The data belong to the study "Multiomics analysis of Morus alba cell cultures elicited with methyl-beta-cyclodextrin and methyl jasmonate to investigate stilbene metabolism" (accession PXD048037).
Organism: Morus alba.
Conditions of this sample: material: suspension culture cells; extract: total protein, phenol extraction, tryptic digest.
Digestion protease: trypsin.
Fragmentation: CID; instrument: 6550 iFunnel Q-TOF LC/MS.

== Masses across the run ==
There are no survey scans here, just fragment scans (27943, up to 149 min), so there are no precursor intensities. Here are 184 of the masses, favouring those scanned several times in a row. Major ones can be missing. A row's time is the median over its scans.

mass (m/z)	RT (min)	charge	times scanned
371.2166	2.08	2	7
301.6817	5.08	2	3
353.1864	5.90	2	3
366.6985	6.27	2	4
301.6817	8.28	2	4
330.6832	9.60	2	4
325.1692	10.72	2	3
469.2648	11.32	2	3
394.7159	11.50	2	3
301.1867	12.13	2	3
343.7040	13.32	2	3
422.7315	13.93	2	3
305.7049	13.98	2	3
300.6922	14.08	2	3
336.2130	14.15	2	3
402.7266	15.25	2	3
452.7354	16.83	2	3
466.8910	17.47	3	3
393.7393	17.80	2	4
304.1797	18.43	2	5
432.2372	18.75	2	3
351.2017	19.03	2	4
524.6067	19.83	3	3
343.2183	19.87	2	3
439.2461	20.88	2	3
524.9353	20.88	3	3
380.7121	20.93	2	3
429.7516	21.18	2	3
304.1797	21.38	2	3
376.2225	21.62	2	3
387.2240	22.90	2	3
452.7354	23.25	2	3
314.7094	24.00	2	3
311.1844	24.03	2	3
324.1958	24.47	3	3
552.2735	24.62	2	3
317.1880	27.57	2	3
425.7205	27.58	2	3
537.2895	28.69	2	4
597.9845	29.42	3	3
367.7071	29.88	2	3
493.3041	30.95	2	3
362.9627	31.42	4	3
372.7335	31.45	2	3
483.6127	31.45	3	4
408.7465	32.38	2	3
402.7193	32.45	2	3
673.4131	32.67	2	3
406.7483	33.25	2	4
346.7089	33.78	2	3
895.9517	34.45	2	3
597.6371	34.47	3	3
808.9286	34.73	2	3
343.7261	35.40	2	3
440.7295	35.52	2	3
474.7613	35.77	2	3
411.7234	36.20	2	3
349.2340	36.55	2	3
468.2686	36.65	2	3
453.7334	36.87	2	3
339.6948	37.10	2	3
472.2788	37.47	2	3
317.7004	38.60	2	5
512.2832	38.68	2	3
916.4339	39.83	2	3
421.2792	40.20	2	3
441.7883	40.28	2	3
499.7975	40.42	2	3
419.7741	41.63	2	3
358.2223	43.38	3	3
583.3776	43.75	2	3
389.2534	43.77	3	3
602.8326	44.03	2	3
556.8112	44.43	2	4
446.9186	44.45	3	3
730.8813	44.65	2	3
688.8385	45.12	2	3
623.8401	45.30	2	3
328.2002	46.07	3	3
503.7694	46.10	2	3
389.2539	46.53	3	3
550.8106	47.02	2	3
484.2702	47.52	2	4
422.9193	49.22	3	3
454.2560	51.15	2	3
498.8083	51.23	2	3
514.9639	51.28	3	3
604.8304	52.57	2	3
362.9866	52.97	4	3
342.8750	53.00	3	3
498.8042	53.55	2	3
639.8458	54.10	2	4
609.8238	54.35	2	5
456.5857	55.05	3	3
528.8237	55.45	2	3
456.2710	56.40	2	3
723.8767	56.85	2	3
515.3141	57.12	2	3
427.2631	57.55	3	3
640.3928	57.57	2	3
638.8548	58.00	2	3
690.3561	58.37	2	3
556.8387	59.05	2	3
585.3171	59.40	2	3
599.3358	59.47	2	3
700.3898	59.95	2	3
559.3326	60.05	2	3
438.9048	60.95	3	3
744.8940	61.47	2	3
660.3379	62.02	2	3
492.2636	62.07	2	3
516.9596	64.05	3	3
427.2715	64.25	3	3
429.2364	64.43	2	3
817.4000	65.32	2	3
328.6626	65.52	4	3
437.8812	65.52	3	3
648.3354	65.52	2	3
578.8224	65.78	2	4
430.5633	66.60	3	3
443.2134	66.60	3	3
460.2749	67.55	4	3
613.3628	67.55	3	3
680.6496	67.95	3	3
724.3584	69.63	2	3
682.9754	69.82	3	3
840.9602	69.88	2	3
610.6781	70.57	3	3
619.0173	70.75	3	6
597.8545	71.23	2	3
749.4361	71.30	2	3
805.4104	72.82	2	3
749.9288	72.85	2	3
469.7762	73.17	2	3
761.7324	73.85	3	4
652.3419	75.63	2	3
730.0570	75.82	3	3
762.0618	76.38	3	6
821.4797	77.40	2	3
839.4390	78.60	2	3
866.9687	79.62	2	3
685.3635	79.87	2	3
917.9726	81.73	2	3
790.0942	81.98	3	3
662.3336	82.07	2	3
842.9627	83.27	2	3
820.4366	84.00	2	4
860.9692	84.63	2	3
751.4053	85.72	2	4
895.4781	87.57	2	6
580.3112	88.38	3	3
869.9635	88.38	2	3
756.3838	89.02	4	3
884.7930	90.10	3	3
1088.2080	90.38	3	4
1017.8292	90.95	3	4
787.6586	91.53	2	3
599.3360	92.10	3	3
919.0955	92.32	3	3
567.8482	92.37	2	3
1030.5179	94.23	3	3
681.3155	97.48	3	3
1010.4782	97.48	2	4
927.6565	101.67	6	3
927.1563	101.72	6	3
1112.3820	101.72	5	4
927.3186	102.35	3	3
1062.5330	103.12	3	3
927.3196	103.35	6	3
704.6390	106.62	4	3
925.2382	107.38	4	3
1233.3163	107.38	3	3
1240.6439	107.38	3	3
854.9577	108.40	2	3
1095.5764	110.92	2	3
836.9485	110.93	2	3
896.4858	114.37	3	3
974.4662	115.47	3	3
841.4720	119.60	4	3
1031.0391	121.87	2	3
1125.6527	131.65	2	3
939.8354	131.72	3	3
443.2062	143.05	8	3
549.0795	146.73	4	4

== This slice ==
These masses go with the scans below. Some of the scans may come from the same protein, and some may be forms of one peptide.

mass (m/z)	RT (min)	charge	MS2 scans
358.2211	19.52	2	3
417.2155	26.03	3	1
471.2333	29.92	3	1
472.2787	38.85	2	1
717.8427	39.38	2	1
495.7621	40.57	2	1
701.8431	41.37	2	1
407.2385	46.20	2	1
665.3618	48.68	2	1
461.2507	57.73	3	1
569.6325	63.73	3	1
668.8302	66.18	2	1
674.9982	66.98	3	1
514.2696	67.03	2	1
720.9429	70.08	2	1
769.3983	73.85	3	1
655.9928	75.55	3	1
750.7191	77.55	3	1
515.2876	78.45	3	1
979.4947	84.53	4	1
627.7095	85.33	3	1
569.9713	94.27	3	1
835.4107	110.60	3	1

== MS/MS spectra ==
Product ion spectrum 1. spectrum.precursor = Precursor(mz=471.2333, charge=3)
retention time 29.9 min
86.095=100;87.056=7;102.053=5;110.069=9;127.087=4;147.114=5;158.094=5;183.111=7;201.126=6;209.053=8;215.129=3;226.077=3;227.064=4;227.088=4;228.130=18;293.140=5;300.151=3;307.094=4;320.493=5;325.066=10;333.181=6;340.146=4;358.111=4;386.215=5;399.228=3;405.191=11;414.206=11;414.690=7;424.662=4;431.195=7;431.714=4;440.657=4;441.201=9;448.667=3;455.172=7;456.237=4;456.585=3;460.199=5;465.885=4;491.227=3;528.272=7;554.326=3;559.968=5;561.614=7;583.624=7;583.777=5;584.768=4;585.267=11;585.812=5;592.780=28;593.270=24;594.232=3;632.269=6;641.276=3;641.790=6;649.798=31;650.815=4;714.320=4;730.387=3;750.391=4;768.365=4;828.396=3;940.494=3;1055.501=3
Peptide call: INEDIEIHDSAR [0.99]
Annotation: 585.27: y5 | 293.14: y5 2+ | 414.21: y7 2+ | 940.49: y8 | 1055.50: y9 | 592.78: y10 2+ | 649.80: y11 2+ | 228.13: b2 | 714.32: b6 | 583.78: b10 2+ | 158.09: y1-NH3 | 431.20: y4-NH3 | 340.15: b3-NH3 | 455.17: b4-NH3 | 86.10: immonium L/I | 87.06: immonium N | 102.05: immonium E | 110.07: immonium H

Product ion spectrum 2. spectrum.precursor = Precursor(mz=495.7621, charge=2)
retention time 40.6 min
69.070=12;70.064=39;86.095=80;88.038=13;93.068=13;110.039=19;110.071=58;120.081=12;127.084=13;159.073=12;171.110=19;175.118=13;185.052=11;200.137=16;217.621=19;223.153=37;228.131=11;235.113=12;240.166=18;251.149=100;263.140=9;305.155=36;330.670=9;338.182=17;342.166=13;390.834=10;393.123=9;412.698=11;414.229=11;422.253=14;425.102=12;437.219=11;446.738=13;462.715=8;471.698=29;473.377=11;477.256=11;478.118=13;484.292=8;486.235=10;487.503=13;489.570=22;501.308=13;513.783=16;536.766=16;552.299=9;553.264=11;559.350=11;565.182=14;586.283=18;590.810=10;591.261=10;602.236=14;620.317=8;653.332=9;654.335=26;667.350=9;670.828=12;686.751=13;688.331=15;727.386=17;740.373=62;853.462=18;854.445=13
Peptide call: HLSSIMFR [0.90]
Annotation: 175.12: y1 | 653.33: y5 | 740.37: y6 | 853.46: y7 | 251.15: b2 | 338.18: b3 | 305.16: y2-NH3 | 223.15: a2 | 86.10: immonium L/I | 110.07: immonium H | 120.08: immonium F

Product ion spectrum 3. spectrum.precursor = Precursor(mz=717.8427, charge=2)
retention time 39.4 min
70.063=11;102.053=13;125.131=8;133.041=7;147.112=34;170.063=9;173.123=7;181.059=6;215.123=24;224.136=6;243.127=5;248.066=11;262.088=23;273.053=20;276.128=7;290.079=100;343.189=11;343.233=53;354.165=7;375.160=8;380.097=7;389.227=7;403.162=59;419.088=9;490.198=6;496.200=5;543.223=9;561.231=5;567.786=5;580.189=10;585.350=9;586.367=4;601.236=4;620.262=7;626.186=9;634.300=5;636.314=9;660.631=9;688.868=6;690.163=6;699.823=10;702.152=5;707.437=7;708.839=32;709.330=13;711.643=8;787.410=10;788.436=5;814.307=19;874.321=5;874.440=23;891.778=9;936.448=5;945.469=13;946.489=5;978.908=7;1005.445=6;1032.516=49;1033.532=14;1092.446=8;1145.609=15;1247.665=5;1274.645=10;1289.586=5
Peptide call: C(cam)EISASSDLEPVK [0.99]
Annotation: 147.11: y1 | 343.23: y3 | 787.41: y7 | 874.44: y8 | 1032.52: y10 | 1145.61: y11 | 1274.65: y12 | 290.08: b2 | 403.16: b3 | 490.20: b4 | 561.23: b5 | 1092.45: b10 | 543.22: b5-H2O | 133.04: a1 | 708.84: precursor-H2O 2+ | 709.33: precursor-NH3 2+ | 70.06: immonium P | 102.05: immonium E

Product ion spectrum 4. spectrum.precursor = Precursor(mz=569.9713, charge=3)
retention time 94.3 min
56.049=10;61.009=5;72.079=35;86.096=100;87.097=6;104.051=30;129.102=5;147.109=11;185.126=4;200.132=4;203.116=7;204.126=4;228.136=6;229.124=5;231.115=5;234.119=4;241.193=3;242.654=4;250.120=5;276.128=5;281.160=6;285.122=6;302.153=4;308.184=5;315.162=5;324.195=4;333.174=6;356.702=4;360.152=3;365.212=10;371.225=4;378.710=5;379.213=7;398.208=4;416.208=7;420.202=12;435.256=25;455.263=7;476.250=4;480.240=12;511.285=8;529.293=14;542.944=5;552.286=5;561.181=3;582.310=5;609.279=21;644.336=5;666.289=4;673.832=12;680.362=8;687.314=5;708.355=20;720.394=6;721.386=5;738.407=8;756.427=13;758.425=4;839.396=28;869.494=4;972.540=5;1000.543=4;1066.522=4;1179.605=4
Peptide call: no peptide assigned

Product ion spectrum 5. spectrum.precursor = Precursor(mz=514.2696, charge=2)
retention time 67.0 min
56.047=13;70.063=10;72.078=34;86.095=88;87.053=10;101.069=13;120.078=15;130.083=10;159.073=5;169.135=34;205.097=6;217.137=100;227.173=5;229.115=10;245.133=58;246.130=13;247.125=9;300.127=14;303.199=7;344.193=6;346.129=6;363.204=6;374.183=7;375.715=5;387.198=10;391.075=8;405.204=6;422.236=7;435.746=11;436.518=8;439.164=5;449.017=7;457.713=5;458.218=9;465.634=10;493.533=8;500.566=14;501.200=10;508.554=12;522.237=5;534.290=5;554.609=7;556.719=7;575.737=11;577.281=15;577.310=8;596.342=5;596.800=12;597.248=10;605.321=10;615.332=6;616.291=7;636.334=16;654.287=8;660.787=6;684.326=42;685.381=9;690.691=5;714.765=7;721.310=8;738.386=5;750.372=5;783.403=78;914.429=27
Peptide call: LMVDFFQK [0.90]
Annotation: 422.24: y3 | 684.33: y5 | 783.40: y6 | 914.43: y7 | 457.71: y7 2+ | 245.13: b2 | 344.19: b3 | 130.08: y1-NH3 | 405.20: y3-NH3 | 217.14: a2 | 72.08: immonium V | 86.10: immonium L/I | 101.07: immonium Q | 120.08: immonium F

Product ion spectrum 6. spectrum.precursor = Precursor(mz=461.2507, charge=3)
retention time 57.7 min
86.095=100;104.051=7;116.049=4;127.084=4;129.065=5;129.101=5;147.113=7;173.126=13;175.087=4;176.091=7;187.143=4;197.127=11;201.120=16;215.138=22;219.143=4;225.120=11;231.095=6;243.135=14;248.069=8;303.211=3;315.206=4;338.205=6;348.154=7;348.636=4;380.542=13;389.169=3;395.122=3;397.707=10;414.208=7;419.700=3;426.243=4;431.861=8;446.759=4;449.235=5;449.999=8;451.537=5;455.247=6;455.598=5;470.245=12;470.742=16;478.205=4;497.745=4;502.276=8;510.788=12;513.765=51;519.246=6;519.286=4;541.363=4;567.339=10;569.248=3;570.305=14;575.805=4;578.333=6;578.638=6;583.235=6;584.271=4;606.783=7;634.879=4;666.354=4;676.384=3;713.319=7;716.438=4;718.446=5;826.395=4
Peptide call: ELLSLLEHDNAK [0.99]
Annotation: 147.11: y1 | 584.27: y5 | 713.32: y6 | 826.40: y7 | 470.25: y8 2+ | 513.77: y9 2+ | 570.31: y10 2+ | 243.14: b2 | 129.10: y1-H2O | 201.12: y2-NH3 | 348.15: y6-H2O 2+ | 225.12: b2-H2O | 338.21: b3-H2O | 215.14: a2 | 455.25: precursor-H2O 3+ | 86.10: immonium L/I

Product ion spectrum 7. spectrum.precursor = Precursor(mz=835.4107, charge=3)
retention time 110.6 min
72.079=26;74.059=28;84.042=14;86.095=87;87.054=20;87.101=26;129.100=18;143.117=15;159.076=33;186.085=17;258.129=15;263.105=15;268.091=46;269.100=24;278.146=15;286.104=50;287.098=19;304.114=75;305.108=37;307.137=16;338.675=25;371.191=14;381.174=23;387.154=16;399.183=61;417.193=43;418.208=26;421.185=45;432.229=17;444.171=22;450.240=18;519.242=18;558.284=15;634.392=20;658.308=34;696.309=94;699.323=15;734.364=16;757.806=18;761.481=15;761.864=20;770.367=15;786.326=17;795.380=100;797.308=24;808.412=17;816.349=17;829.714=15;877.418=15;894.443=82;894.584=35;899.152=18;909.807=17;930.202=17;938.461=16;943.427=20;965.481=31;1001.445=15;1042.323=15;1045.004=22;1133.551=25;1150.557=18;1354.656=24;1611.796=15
Peptide call: unassigned

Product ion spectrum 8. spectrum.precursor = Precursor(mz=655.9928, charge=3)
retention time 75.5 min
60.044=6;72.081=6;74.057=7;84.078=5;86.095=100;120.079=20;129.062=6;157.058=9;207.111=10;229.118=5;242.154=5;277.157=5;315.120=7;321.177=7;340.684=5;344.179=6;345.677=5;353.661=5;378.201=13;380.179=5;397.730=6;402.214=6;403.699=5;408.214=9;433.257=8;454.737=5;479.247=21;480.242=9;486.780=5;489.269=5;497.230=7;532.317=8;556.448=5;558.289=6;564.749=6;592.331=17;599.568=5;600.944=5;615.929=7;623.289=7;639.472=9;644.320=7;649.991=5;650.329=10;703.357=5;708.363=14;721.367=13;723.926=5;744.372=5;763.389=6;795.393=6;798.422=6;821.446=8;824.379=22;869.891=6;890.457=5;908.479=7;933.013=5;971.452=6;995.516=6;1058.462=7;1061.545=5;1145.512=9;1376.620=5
Peptide call: LQHDTLISSFCEIASSSK [0.99]
Annotation: 321.18: y3 | 408.21: y4 | 479.25: y5 | 592.33: y6 | 721.37: y7 | 824.38: y8 | 971.45: y9 | 1058.46: y10 | 1145.51: y11 | 242.15: b2 | 708.36: b6 | 821.45: b7 | 908.48: b8 | 454.74: b8 2+ | 995.52: b9 | 623.29: b11 2+ | 744.37: b13 2+ | 703.36: y7-H2O | 564.75: y11-NH3 2+ | 345.68: b6-H2O 2+ | 890.46: b8-H2O | 649.99: precursor-H2O 3+ | 60.04: immonium S | 86.10: immonium L/I | 120.08: immonium F | 650.33: precursor-H2O 3+ 13C

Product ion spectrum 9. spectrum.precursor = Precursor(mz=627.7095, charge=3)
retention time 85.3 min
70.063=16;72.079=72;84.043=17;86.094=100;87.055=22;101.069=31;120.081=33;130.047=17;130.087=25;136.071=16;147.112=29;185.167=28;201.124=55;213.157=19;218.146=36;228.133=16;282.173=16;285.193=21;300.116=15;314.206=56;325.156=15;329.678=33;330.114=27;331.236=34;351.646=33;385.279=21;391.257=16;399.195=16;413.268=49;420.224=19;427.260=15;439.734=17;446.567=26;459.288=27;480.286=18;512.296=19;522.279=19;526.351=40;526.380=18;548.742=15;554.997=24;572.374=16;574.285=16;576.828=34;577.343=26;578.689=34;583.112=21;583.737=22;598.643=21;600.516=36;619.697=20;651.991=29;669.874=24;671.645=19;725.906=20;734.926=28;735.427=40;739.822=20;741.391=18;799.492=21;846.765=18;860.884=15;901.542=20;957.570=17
Peptide call: SLLVLGGAGGVGTQVIQLAK [0.99]
Annotation: 147.11: y1 | 218.15: y2 | 331.24: y3 | 459.29: y4 | 572.37: y5 | 799.49: y7 | 957.57: y9 | 734.93: y16 2+ | 201.12: b2 | 314.21: b3 | 413.27: b4 | 526.35: b5 | 130.09: y1-NH3 | 576.83: y12-H2O 2+ | 577.34: y12-NH3 2+ | 669.87: y15-NH3 2+ | 725.91: y16-H2O 2+ | 385.28: a4 | 228.13: internal LGG | 72.08: immonium V | 84.04: immonium Q-NH3 | 86.09: immonium L/I | 101.07: immonium Q | 735.43: y16 2+ 13C

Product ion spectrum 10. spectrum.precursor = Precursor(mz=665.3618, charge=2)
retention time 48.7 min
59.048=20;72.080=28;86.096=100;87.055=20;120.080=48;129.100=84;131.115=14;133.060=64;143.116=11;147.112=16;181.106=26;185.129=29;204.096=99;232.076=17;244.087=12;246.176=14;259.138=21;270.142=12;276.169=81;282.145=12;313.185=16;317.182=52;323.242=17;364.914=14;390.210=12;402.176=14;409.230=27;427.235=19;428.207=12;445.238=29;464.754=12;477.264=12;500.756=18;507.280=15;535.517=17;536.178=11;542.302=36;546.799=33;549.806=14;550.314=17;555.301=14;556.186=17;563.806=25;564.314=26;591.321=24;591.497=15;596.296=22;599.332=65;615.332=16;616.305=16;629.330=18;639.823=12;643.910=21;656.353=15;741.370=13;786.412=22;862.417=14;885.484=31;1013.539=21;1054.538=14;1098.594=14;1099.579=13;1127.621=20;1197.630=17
Peptide call: FKPENVAVQIAN [0.99]
Annotation: 133.06: y1 | 204.10: y2 | 317.18: y3 | 445.24: y4 | 1054.54: y10 | 276.17: b2 | 616.31: b5 | 786.41: b7 | 885.48: b8 | 1013.54: b9 | 507.28: b9 2+ | 563.81: b10 2+ | 599.33: b11 2+ | 428.21: y4-NH3 | 555.30: b10-NH3 2+ | 656.35: precursor-H2O 2+ | 185.13: internal IA | 313.19: internal QIA | 72.08: immonium V | 86.10: immonium L/I | 87.06: immonium N | 120.08: immonium F

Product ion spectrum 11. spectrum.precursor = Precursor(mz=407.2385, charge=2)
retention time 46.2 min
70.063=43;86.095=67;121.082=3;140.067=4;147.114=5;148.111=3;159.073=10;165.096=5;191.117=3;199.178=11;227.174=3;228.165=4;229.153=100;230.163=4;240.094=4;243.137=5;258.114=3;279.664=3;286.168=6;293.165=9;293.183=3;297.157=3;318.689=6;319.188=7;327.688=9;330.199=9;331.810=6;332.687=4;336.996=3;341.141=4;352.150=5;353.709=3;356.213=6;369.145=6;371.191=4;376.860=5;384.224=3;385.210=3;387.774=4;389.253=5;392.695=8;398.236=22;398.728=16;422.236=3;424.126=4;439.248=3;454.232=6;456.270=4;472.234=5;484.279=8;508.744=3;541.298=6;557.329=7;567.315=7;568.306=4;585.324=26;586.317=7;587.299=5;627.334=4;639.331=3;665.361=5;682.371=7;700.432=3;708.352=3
Peptide call: ILEQTPL [0.90]
Annotation: 229.15: y2 | 330.20: y3 | 587.30: y5 | 227.17: b2 | 356.21: b3 | 585.32: b5 | 682.37: b6 | 567.32: b5-H2O | 199.18: a2 | 557.33: a5 | 398.24: precursor-H2O 2+ | 398.73: precursor-NH3 2+ | 371.19: internal LEQ | 472.23: internal LEQT | 70.06: immonium P | 86.10: immonium L/I

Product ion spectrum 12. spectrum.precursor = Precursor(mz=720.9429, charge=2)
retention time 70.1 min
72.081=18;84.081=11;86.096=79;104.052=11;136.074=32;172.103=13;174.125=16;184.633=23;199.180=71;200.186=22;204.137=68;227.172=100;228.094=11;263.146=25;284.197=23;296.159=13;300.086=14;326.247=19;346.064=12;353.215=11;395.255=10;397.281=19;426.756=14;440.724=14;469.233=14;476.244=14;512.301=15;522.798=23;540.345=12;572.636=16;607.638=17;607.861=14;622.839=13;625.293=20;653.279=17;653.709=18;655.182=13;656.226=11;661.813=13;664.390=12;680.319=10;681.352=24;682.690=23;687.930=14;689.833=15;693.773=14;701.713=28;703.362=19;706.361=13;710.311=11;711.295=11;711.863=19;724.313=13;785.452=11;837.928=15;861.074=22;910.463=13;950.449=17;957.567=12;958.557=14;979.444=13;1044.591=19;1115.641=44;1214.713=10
Peptide call: LLVASTQAINLIGK [0.90]
Annotation: 204.14: y2 | 957.57: y9 | 1044.59: y10 | 522.80: y10 2+ | 1115.64: y11 | 1214.71: y12 | 607.86: y12 2+ | 664.39: y13 2+ | 227.17: b2 | 326.25: b3 | 397.28: b4 | 199.18: a2 | 284.20: internal LVA | 72.08: immonium V | 84.08: immonium K-NH3 | 86.10: immonium L/I

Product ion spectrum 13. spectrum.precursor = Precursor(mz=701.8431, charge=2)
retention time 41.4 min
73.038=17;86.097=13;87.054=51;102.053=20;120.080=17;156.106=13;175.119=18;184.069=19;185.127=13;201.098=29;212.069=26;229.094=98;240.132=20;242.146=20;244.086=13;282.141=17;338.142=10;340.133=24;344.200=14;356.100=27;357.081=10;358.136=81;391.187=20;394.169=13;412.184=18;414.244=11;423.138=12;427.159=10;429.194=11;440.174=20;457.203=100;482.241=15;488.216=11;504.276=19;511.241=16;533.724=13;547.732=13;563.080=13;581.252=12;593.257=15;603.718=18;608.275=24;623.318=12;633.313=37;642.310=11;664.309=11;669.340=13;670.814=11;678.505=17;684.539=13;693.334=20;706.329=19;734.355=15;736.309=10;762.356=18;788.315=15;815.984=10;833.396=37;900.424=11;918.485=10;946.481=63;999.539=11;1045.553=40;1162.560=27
Peptide call: NNEVLAEEISER [0.99]
Annotation: 175.12: y1 | 391.19: y3 | 504.28: y4 | 633.31: y5 | 762.36: y6 | 833.40: y7 | 946.48: y8 | 1045.55: y9 | 229.09: b2 | 358.14: b3 | 457.20: b4 | 212.07: b2-NH3 | 440.17: b4-NH3 | 623.32: b6-H2O | 87.05: a1 | 201.10: a2 | 693.33: precursor-NH3 2+ | 185.13: internal LA | 86.10: immonium L/I

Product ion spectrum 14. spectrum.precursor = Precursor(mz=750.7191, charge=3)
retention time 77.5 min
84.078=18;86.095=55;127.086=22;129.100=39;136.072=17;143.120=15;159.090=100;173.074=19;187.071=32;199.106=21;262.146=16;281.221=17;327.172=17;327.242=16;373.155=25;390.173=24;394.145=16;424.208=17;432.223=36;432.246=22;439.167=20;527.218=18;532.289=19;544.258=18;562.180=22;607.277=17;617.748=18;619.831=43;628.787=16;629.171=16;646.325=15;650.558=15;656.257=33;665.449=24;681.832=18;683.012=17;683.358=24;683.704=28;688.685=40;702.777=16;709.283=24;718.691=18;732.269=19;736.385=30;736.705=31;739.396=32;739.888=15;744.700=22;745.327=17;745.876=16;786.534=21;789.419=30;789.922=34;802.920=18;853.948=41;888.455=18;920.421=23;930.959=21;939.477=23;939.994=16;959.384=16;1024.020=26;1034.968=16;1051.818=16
Peptide call: ADWK(carb)ETPAAHVIELDVPGMK [0.25]; alternatively none of these [0.75]
Annotation: 432.22: y4 | 646.33: y6 | 888.46: y8 | 789.42: y15 2+ | 853.95: y16 2+ | 939.48: y17 2+ | 187.07: b2 | 373.16: b3 | 544.26: b4 | 681.83: b12 2+ | 802.92: b14 2+ | 1024.02: y18-NH3 2+ | 527.22: b4-NH3 | 656.26: b5-NH3 | 744.70: precursor-H2O 3+ | 86.10: immonium L/I | 159.09: immonium W | 789.92: y15 2+ 13C

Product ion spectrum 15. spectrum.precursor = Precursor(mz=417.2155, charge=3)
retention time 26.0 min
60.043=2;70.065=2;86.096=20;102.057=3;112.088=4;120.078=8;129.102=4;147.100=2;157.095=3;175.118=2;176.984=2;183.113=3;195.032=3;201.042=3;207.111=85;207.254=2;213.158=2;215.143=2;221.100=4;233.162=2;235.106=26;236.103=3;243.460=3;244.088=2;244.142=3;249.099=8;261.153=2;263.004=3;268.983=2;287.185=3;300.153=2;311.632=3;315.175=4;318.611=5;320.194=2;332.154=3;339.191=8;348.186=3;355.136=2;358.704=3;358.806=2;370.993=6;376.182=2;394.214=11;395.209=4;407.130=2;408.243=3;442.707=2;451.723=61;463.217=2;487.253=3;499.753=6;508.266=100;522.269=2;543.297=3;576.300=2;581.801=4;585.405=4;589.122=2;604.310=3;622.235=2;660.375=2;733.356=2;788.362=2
Peptide call: SFIDASRPGGSR [0.99]
Annotation: 175.12: y1 | 315.18: y6 2+ | 394.21: y8 2+ | 451.72: y9 2+ | 508.27: y10 2+ | 581.80: y11 2+ | 235.11: b2 | 348.19: b3 | 463.22: b4 | 244.14: y2-H2O | 499.75: y10-NH3 2+ | 207.11: a2 | 320.19: a3 | 300.15: internal IDA | 376.18: internal FID | 60.04: immonium S | 70.07: immonium P | 86.10: immonium L/I | 112.09: immonium R-NH3 | 120.08: immonium F

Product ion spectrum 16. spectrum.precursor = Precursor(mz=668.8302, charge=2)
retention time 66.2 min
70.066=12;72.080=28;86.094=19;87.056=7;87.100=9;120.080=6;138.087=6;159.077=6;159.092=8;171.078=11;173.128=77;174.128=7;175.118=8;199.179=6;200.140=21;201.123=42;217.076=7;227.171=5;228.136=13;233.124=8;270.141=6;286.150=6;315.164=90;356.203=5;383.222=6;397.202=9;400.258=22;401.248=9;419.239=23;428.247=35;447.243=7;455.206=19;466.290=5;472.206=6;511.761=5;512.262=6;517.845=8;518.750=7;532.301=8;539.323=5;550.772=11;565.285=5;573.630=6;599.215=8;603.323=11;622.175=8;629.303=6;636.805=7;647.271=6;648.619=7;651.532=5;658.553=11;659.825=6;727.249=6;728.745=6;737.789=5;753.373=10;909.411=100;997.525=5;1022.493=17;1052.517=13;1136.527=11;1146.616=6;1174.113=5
Peptide call: SINLPYDDPFR [0.98]
Annotation: 175.12: y1 | 419.24: y3 | 909.41: y7 | 455.21: y7 2+ | 1022.49: y8 | 1136.53: y9 | 201.12: b2 | 315.16: b3 | 428.25: b4 | 173.13: a2 | 659.83: precursor-H2O 2+ | 70.07: immonium P | 86.09: immonium L/I | 87.06: immonium N | 120.08: immonium F

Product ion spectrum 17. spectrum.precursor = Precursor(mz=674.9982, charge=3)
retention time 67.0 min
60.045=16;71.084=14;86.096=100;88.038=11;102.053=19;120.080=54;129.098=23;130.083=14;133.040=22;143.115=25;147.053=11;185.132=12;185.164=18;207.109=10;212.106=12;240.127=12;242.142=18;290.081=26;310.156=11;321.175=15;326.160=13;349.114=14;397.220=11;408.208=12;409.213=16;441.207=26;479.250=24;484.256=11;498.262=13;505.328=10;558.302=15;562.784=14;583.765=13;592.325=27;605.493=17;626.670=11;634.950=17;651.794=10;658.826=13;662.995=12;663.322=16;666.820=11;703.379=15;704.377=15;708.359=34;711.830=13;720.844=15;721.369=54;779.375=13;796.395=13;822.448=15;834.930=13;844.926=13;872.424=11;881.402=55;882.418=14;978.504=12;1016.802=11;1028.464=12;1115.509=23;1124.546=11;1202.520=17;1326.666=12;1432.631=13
Relative to scan 8, this peptide measures about 57.02 Da heavier. Shared peaks include that scan's b6, y3, y4, y5, y6 and y7. Moved by the same mass: scan 8's y8 to 881.40, y9 to 1028.46, y11 to 1202.52.
Peptide call: LQHDTLISSFC(cam)EIASSSK [0.99]
Annotation: 321.18: y3 | 408.21: y4 | 479.25: y5 | 240.13: y5 2+ | 592.33: y6 | 721.37: y7 | 881.40: y8 | 441.21: y8 2+ | 1028.46: y9 | 1115.51: y10 | 1202.52: y11 | 708.36: b6 | 498.26: b9 2+ | 882.42: y16-H2O 2+ | 978.50: b9-NH3 | 562.78: b10-H2O 2+ | 290.08: internal C(cam)E | 60.05: immonium S | 86.10: immonium L/I | 88.04: immonium D | 120.08: immonium F

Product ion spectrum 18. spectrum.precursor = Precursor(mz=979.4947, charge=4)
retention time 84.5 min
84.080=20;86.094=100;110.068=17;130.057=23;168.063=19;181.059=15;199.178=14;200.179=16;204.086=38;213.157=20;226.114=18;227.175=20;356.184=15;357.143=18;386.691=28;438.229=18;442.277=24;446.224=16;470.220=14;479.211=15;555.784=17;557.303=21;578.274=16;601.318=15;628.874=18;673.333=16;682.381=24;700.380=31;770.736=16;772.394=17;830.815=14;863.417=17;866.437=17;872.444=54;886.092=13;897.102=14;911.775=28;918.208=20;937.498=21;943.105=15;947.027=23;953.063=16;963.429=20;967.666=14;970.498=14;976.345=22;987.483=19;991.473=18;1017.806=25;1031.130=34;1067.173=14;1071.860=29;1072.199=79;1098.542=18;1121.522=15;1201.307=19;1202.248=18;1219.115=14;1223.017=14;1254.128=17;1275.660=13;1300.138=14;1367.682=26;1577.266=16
Peptide call: LLSGETVPSAPQPPEPVHHTITFWTN(deam)GFTVDDGPLR at M+1 [0.40]; alternatively LLSGETVPSAPQPPEPVHHTITFWTNGFTVDDGPLR at M+2 [0.15]; alternatively LLSGETVPSAPQ(deam)PPEPVHHTITFWTNGFTVDDGPLR at M+1 [0.05]; alternatively none of these [0.40]
The extra dalton could be deamidation or an isotope peak.
Annotation (best match): 442.28: y4 | 557.30: y5 | 872.44: y8 | 1072.20: y29 3+ | 227.18: b2 | 601.32: b6 | 700.38: b7 | 682.38: b7-H2O | 937.50: b10-H2O | 199.18: a2 | 86.09: immonium L/I

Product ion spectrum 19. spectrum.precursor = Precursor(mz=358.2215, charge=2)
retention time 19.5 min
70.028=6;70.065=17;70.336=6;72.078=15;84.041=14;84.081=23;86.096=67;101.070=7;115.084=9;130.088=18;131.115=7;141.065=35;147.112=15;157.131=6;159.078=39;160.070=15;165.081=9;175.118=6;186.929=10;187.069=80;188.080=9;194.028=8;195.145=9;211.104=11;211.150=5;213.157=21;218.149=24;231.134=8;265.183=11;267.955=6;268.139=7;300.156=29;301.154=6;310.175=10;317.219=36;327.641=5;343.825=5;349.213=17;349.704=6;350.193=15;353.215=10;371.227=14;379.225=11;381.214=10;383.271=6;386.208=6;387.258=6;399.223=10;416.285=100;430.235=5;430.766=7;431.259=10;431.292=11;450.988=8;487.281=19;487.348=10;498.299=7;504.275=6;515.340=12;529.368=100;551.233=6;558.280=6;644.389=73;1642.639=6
Peptide call: ADIVVAK [0.99]
Annotation: 147.11: y1 | 218.15: y2 | 317.22: y3 | 416.29: y4 | 529.37: y5 | 644.39: y6 | 187.07: b2 | 300.16: b3 | 399.22: b4 | 498.30: b5 | 130.09: y1-NH3 | 381.21: b4-H2O | 159.08: a2 | 371.23: a4 | 349.21: precursor-H2O 2+ | 349.70: precursor-NH3 2+ | 213.16: internal IV | 84.08: immonium K-NH3 | 86.10: immonium L/I

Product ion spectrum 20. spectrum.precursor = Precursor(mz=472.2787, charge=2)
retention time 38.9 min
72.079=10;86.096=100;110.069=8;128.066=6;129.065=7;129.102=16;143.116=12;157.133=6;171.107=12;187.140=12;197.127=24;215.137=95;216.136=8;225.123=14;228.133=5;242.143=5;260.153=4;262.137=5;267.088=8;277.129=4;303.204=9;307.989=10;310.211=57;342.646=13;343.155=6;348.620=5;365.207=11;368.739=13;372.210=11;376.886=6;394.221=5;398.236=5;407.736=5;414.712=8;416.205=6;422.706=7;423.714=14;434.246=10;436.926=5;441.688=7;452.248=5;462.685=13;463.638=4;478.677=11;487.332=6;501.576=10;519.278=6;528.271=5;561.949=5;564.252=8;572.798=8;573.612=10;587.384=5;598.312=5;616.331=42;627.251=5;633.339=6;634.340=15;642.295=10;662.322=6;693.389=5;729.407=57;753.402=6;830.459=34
Peptide call: ITLPDGTVK [0.95]
Annotation: 519.28: y5 | 616.33: y6 | 729.41: y7 | 365.21: y7 2+ | 830.46: y8 | 215.14: b2 | 129.10: y1-H2O | 598.31: y6-H2O | 197.13: b2-H2O | 310.21: b3-H2O | 187.14: a2 | 72.08: immonium V | 86.10: immonium L/I

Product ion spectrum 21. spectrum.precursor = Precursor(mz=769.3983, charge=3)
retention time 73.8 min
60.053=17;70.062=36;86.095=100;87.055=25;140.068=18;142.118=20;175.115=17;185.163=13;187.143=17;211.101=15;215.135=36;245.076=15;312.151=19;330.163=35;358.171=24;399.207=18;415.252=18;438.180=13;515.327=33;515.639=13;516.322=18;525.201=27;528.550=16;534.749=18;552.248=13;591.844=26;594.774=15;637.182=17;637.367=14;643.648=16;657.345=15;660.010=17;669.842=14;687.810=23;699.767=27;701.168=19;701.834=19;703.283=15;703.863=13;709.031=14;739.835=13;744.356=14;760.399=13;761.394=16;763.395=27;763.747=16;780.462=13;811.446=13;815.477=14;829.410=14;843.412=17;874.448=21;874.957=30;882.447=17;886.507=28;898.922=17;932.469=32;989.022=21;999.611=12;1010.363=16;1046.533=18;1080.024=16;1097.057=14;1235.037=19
Peptide call: LTDLDQTIEQAGIANSVVIQR with a sodium ion in place of a proton (+21.982 Da); the site is not settled [0.90]
Annotation: 175.12: y1 | 515.33: y4 | 815.48: y7 | 886.51: y8 | 999.61: y9 | 703.86: y13 2+ | 760.40: y14 2+ | 874.96: y16 2+ | 932.47: y17 2+ | 989.02: y18 2+ | 1046.53: y19 2+ | 1097.06: y20 2+ | 215.14: b2 | 330.16: b3 | 312.15: b3-H2O | 882.45: b8-H2O | 187.14: a2 | 763.40: precursor-H2O 3+ | 86.10: immonium L/I | 87.06: immonium N

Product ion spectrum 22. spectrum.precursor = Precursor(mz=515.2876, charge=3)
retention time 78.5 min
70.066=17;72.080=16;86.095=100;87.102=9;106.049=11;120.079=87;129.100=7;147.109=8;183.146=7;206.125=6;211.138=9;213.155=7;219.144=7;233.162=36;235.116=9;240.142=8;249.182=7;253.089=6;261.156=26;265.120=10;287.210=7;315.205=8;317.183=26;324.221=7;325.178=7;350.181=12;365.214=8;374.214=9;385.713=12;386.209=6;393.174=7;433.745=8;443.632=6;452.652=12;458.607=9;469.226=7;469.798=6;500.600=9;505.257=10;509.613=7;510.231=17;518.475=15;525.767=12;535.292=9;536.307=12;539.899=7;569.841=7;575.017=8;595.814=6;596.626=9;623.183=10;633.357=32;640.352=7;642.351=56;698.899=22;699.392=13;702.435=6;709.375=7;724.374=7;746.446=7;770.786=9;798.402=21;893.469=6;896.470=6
Peptide call: FLVDHSVIPLFEK [0.99]
Annotation: 536.31: y4 | 633.36: y5 | 317.18: y5 2+ | 746.45: y6 | 642.35: y11 2+ | 698.90: y12 2+ | 261.16: b2 | 350.18: b6 2+ | 798.40: b7 | 129.10: y1-H2O | 365.21: y6-NH3 2+ | 233.16: a2 | 509.61: precursor-NH3 3+ | 70.07: immonium P | 72.08: immonium V | 86.10: immonium L/I | 120.08: immonium F

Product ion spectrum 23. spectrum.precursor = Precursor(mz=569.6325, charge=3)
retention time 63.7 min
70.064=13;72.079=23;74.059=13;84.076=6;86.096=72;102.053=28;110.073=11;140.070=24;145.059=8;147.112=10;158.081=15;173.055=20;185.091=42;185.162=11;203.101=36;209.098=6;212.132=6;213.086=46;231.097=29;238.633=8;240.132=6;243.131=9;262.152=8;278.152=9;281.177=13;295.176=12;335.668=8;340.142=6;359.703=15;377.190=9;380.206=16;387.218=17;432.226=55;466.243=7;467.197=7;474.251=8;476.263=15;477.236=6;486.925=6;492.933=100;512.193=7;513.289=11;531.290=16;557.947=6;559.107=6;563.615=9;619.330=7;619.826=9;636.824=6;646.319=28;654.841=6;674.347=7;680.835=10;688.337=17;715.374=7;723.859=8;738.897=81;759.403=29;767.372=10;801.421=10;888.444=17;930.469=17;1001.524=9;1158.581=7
Peptide call: ETPAAHVIELDVPGMK [0.99]
Annotation: 147.11: y1 | 74.06: y1 2+ | 278.15: y2 | 432.23: y4 | 531.29: y5 | 646.32: y6 | 759.40: y7 | 380.21: y7 2+ | 888.44: y8 | 1001.52: y9 | 619.33: y11 2+ | 654.84: y12 2+ | 738.90: y14 2+ | 492.93: y14 3+ | 231.10: b2 | 715.37: b14 2+ | 213.09: b2-H2O | 688.34: b7-H2O | 801.42: b8-H2O | 930.47: b9-H2O | 1158.58: b11-H2O | 102.05: a1 | 203.10: a2 | 563.62: precursor-H2O 3+ | 240.13: internal PAA | 243.13: internal IE | 377.19: internal PAAH | 70.06: immonium P | 72.08: immonium V | 86.10: immonium L/I | 110.07: immonium H | 619.83: y11 2+ 13C

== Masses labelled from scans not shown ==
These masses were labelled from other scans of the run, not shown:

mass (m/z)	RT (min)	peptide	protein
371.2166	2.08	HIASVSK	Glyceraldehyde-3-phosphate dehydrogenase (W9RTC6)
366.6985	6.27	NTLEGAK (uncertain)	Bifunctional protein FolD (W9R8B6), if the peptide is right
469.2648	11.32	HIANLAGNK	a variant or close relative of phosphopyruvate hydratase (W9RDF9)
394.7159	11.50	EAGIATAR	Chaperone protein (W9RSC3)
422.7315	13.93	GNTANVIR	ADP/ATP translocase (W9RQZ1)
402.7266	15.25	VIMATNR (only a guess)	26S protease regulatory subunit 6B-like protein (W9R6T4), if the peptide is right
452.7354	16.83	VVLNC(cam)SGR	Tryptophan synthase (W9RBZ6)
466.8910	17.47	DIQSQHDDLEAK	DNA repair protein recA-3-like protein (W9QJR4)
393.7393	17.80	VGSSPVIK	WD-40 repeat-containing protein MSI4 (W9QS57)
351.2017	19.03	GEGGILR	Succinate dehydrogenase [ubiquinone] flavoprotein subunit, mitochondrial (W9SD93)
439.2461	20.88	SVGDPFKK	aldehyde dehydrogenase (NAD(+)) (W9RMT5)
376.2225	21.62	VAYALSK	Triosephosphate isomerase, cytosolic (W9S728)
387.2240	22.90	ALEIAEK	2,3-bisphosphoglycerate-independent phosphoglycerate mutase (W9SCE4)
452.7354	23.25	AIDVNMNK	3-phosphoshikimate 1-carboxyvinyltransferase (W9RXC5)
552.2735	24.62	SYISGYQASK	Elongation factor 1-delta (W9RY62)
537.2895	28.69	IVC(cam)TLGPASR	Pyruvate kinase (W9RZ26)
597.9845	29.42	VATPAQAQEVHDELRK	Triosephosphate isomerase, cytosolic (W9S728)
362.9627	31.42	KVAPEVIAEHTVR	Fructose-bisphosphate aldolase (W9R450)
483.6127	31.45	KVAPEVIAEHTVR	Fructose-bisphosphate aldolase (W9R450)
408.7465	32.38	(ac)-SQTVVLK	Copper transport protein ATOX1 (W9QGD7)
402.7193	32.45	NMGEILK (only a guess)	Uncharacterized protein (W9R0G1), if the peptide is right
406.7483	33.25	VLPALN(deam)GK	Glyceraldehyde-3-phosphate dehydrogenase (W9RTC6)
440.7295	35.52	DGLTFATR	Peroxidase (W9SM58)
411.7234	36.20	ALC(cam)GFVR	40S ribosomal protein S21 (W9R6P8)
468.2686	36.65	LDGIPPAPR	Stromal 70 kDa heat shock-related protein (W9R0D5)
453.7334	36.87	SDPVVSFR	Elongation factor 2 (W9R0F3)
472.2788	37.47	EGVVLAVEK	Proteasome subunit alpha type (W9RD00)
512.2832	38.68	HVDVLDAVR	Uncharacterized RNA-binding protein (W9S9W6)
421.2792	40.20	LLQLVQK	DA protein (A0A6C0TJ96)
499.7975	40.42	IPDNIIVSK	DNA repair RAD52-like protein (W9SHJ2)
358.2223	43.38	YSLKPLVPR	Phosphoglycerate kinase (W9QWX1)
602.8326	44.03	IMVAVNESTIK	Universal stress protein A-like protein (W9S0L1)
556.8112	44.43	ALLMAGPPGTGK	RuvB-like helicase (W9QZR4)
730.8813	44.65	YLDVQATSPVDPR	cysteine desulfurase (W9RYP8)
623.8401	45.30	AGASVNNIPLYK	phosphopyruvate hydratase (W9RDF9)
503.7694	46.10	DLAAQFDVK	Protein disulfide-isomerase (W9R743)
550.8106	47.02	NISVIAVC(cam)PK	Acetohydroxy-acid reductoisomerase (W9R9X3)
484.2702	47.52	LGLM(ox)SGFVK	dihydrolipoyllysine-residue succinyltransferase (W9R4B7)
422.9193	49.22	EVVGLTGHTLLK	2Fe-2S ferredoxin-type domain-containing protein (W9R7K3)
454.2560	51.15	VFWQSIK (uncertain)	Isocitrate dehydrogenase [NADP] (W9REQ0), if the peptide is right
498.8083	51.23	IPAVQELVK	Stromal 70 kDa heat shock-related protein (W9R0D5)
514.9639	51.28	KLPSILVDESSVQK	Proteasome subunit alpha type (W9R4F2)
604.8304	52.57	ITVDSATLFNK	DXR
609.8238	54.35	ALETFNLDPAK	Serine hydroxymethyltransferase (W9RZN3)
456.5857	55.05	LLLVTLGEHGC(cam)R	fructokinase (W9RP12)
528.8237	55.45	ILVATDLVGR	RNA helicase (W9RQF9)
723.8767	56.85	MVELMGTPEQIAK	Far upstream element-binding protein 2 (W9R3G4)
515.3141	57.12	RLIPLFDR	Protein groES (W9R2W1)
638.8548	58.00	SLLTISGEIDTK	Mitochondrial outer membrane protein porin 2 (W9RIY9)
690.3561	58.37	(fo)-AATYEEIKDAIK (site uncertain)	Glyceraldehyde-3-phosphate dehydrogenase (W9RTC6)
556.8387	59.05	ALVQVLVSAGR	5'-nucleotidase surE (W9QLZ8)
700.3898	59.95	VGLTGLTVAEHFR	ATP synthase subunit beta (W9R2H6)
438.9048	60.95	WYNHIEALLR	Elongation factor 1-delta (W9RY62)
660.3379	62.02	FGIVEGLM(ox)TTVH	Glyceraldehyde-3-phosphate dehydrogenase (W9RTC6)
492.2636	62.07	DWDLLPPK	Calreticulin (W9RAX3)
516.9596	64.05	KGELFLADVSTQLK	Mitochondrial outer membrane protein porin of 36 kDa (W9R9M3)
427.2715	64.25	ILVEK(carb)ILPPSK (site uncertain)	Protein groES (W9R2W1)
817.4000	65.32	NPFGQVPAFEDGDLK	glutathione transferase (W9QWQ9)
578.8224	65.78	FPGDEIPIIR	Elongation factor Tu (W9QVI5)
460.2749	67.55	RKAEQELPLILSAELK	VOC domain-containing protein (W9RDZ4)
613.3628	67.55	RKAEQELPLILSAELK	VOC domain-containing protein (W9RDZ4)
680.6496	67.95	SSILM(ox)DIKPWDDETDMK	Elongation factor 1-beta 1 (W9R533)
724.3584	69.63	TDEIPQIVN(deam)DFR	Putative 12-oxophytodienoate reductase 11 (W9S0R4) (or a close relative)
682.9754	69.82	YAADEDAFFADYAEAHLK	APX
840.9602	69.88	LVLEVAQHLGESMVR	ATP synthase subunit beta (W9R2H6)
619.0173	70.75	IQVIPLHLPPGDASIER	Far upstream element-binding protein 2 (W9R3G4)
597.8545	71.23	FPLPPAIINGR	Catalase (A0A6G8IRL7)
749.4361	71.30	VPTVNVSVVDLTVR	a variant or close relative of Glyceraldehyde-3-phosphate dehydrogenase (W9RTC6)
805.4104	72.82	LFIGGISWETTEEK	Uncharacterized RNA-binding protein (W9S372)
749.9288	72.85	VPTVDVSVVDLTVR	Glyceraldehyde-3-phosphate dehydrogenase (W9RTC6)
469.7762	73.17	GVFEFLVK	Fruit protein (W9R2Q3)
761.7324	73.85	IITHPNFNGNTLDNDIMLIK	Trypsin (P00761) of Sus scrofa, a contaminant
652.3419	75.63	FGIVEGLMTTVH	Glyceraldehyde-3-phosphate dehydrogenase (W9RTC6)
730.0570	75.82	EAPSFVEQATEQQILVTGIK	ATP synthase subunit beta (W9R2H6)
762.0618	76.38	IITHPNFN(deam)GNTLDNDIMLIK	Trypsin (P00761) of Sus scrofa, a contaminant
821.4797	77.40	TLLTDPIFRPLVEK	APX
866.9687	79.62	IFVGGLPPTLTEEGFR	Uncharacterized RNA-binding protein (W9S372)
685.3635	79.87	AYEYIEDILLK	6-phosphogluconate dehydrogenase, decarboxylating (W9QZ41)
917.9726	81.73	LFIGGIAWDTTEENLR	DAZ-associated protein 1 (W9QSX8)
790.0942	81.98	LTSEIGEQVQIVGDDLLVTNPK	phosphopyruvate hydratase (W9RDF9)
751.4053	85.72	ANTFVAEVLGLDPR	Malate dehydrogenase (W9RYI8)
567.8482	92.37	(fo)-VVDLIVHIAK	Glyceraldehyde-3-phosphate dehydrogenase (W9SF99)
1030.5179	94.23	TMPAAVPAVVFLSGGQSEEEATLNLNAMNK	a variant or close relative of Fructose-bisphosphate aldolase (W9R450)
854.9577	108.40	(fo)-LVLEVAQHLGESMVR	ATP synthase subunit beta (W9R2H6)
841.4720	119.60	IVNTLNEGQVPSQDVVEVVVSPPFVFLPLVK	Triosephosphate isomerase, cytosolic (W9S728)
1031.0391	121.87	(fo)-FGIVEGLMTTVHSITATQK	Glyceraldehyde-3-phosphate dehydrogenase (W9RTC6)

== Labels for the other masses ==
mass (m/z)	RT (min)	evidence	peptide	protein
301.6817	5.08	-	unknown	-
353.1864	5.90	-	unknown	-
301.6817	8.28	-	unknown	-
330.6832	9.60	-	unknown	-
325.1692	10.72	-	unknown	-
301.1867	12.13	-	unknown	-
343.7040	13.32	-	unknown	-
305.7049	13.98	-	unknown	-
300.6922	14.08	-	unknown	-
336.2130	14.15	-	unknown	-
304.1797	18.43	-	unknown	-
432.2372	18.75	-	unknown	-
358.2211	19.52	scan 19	ADIVVAK	a variant or close relative of Pectinesterase (W9S4J9)
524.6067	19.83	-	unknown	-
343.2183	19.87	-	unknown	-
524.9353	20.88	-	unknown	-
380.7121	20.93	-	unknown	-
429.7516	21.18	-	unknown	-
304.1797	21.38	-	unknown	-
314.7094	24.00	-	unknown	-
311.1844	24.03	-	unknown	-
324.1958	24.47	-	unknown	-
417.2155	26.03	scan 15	SFIDASRPGGSR	UBA and UBX domain-containing protein (W9R470)
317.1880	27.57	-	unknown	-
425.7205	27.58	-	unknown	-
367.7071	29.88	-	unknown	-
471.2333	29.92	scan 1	INEDIEIHDSAR	Cell division cycle 5-like protein (W9RI03)
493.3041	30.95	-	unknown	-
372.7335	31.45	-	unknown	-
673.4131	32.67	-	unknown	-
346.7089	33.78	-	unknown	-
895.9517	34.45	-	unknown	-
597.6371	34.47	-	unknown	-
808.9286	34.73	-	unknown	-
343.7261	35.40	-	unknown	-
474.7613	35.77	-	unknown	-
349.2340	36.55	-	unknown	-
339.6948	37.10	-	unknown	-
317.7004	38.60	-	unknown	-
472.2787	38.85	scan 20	ITLPDGTVK	threonine--tRNA ligase (W9RCY1)
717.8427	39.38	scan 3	C(cam)EISASSDLEPVK	Pectinesterase (W9S4J9)
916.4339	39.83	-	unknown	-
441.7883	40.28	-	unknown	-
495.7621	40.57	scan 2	HLSSIMFR	Sucrose synthase (W9QMM2)
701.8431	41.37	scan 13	NNEVLAEEISER	DNA repair protein recA-3-like protein (W9QJR4)
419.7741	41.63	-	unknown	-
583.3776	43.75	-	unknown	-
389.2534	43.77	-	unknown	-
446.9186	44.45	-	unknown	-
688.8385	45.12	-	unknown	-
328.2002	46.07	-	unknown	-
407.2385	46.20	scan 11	ILEQTPL	SHSP domain-containing protein (W9QR81)
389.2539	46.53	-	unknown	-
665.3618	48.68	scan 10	FKPENVAVQIAN	Thiol protease aleurain-like protein (W9QSG4)
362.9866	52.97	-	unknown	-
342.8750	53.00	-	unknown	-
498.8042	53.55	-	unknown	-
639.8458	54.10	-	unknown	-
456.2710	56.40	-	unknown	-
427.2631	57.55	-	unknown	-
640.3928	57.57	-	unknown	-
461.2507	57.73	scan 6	ELLSLLEHDNAK	Cell division cycle 5-like protein (W9RI03)
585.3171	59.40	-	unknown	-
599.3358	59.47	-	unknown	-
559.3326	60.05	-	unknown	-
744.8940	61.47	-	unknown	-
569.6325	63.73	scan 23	ETPAAHVIELDVPGMK	SHSP domain-containing protein (W9QR81)
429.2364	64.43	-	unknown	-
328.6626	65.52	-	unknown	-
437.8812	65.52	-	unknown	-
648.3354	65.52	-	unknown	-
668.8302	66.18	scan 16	SINLPYDDPFR	SHSP domain-containing protein (W9QR81)
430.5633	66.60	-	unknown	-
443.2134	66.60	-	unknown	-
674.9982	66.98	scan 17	LQHDTLISSFC(cam)EIASSSK	UBA and UBX domain-containing protein (W9R470)
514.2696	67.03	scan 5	LMVDFFQK	Sucrose synthase (W9QMM2)
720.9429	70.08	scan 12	LLVASTQAINLIGK	Poly(RC)-binding protein 3 (W9SIR6)
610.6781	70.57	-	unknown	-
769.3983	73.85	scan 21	LTDLDQTIEQAGIANSVVIQR with a sodium ion in place of a proton (+21.982 Da); the site is not settled	UBA and UBX domain-containing protein (W9R470)
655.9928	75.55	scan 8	LQHDTLISSFCEIASSSK	UBA and UBX domain-containing protein (W9R470)
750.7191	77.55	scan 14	ADWK(carb)ETPAAHVIELDVPGMK (only a guess)	SHSP domain-containing protein (W9QR81), if the peptide is right
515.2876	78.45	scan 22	FLVDHSVIPLFEK	Poly(RC)-binding protein 3 (W9SIR6)
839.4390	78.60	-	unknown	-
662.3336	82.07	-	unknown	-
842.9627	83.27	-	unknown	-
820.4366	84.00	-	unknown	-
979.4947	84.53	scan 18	LLSGETVPSAPQPPEPVHHTITFWTN(deam)GFTVDDGPLR at M+1 (only a guess)	UBA and UBX domain-containing protein (W9R470), if the peptide is right
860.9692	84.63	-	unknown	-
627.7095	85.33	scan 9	SLLVLGGAGGVGTQVIQLAK	Quinone oxidoreductase-like protein (W9S0J5)
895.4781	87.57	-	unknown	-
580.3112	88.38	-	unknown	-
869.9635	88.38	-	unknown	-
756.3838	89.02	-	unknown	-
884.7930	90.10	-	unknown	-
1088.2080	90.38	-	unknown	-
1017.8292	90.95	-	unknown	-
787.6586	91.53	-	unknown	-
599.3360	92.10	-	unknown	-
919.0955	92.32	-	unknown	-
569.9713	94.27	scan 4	unknown	-
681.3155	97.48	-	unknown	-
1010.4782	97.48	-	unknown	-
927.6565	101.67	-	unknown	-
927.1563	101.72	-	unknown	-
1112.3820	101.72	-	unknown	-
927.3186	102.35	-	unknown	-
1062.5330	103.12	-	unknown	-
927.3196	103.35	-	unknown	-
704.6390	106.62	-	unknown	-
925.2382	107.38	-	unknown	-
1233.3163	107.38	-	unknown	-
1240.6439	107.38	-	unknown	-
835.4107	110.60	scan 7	unknown	-
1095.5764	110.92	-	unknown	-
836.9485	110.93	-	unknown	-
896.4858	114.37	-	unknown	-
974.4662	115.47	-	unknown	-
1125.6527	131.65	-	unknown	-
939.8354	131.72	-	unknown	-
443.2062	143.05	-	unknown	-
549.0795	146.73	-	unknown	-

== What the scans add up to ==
- Scans 1 and 6: 2 peptides of Cell division cycle 5-like protein (L484_024515, W9RI03, Morus notabilis). These scans cover residues 452-463 and 583-594 of its 966 residues.
- Scans 2 and 5: 2 peptides of Sucrose synthase (L484_011123, W9QMM2, Morus notabilis). These scans cover residues 68-75 and 627-634 of its 714 residues.
- Scans 3 and 19: 2 peptides of Pectinesterase (L484_012896, W9S4J9, Morus notabilis) or of its close relatives.
- Scans 8, 15, 17 and 21: 3 peptides of UBA and UBX domain-containing protein (L484_004071, W9R470, Morus notabilis). These scans cover residues 10-27, 370-381 and 395-415 of its 416 residues. Scan 18 may belong here too.
- Scans 11, 16 and 23: 3 peptides of SHSP domain-containing protein (L484_016474, W9QR81, Morus notabilis). These scans cover residues 39-56 and 76-91 of its 194 residues. Scan 14 may belong here too.
- Scans 12 and 22: 2 peptides of Poly(RC)-binding protein 3 (L484_005636, W9SIR6, Morus notabilis). These scans cover residues 179-192 and 250-262 of its 474 residues.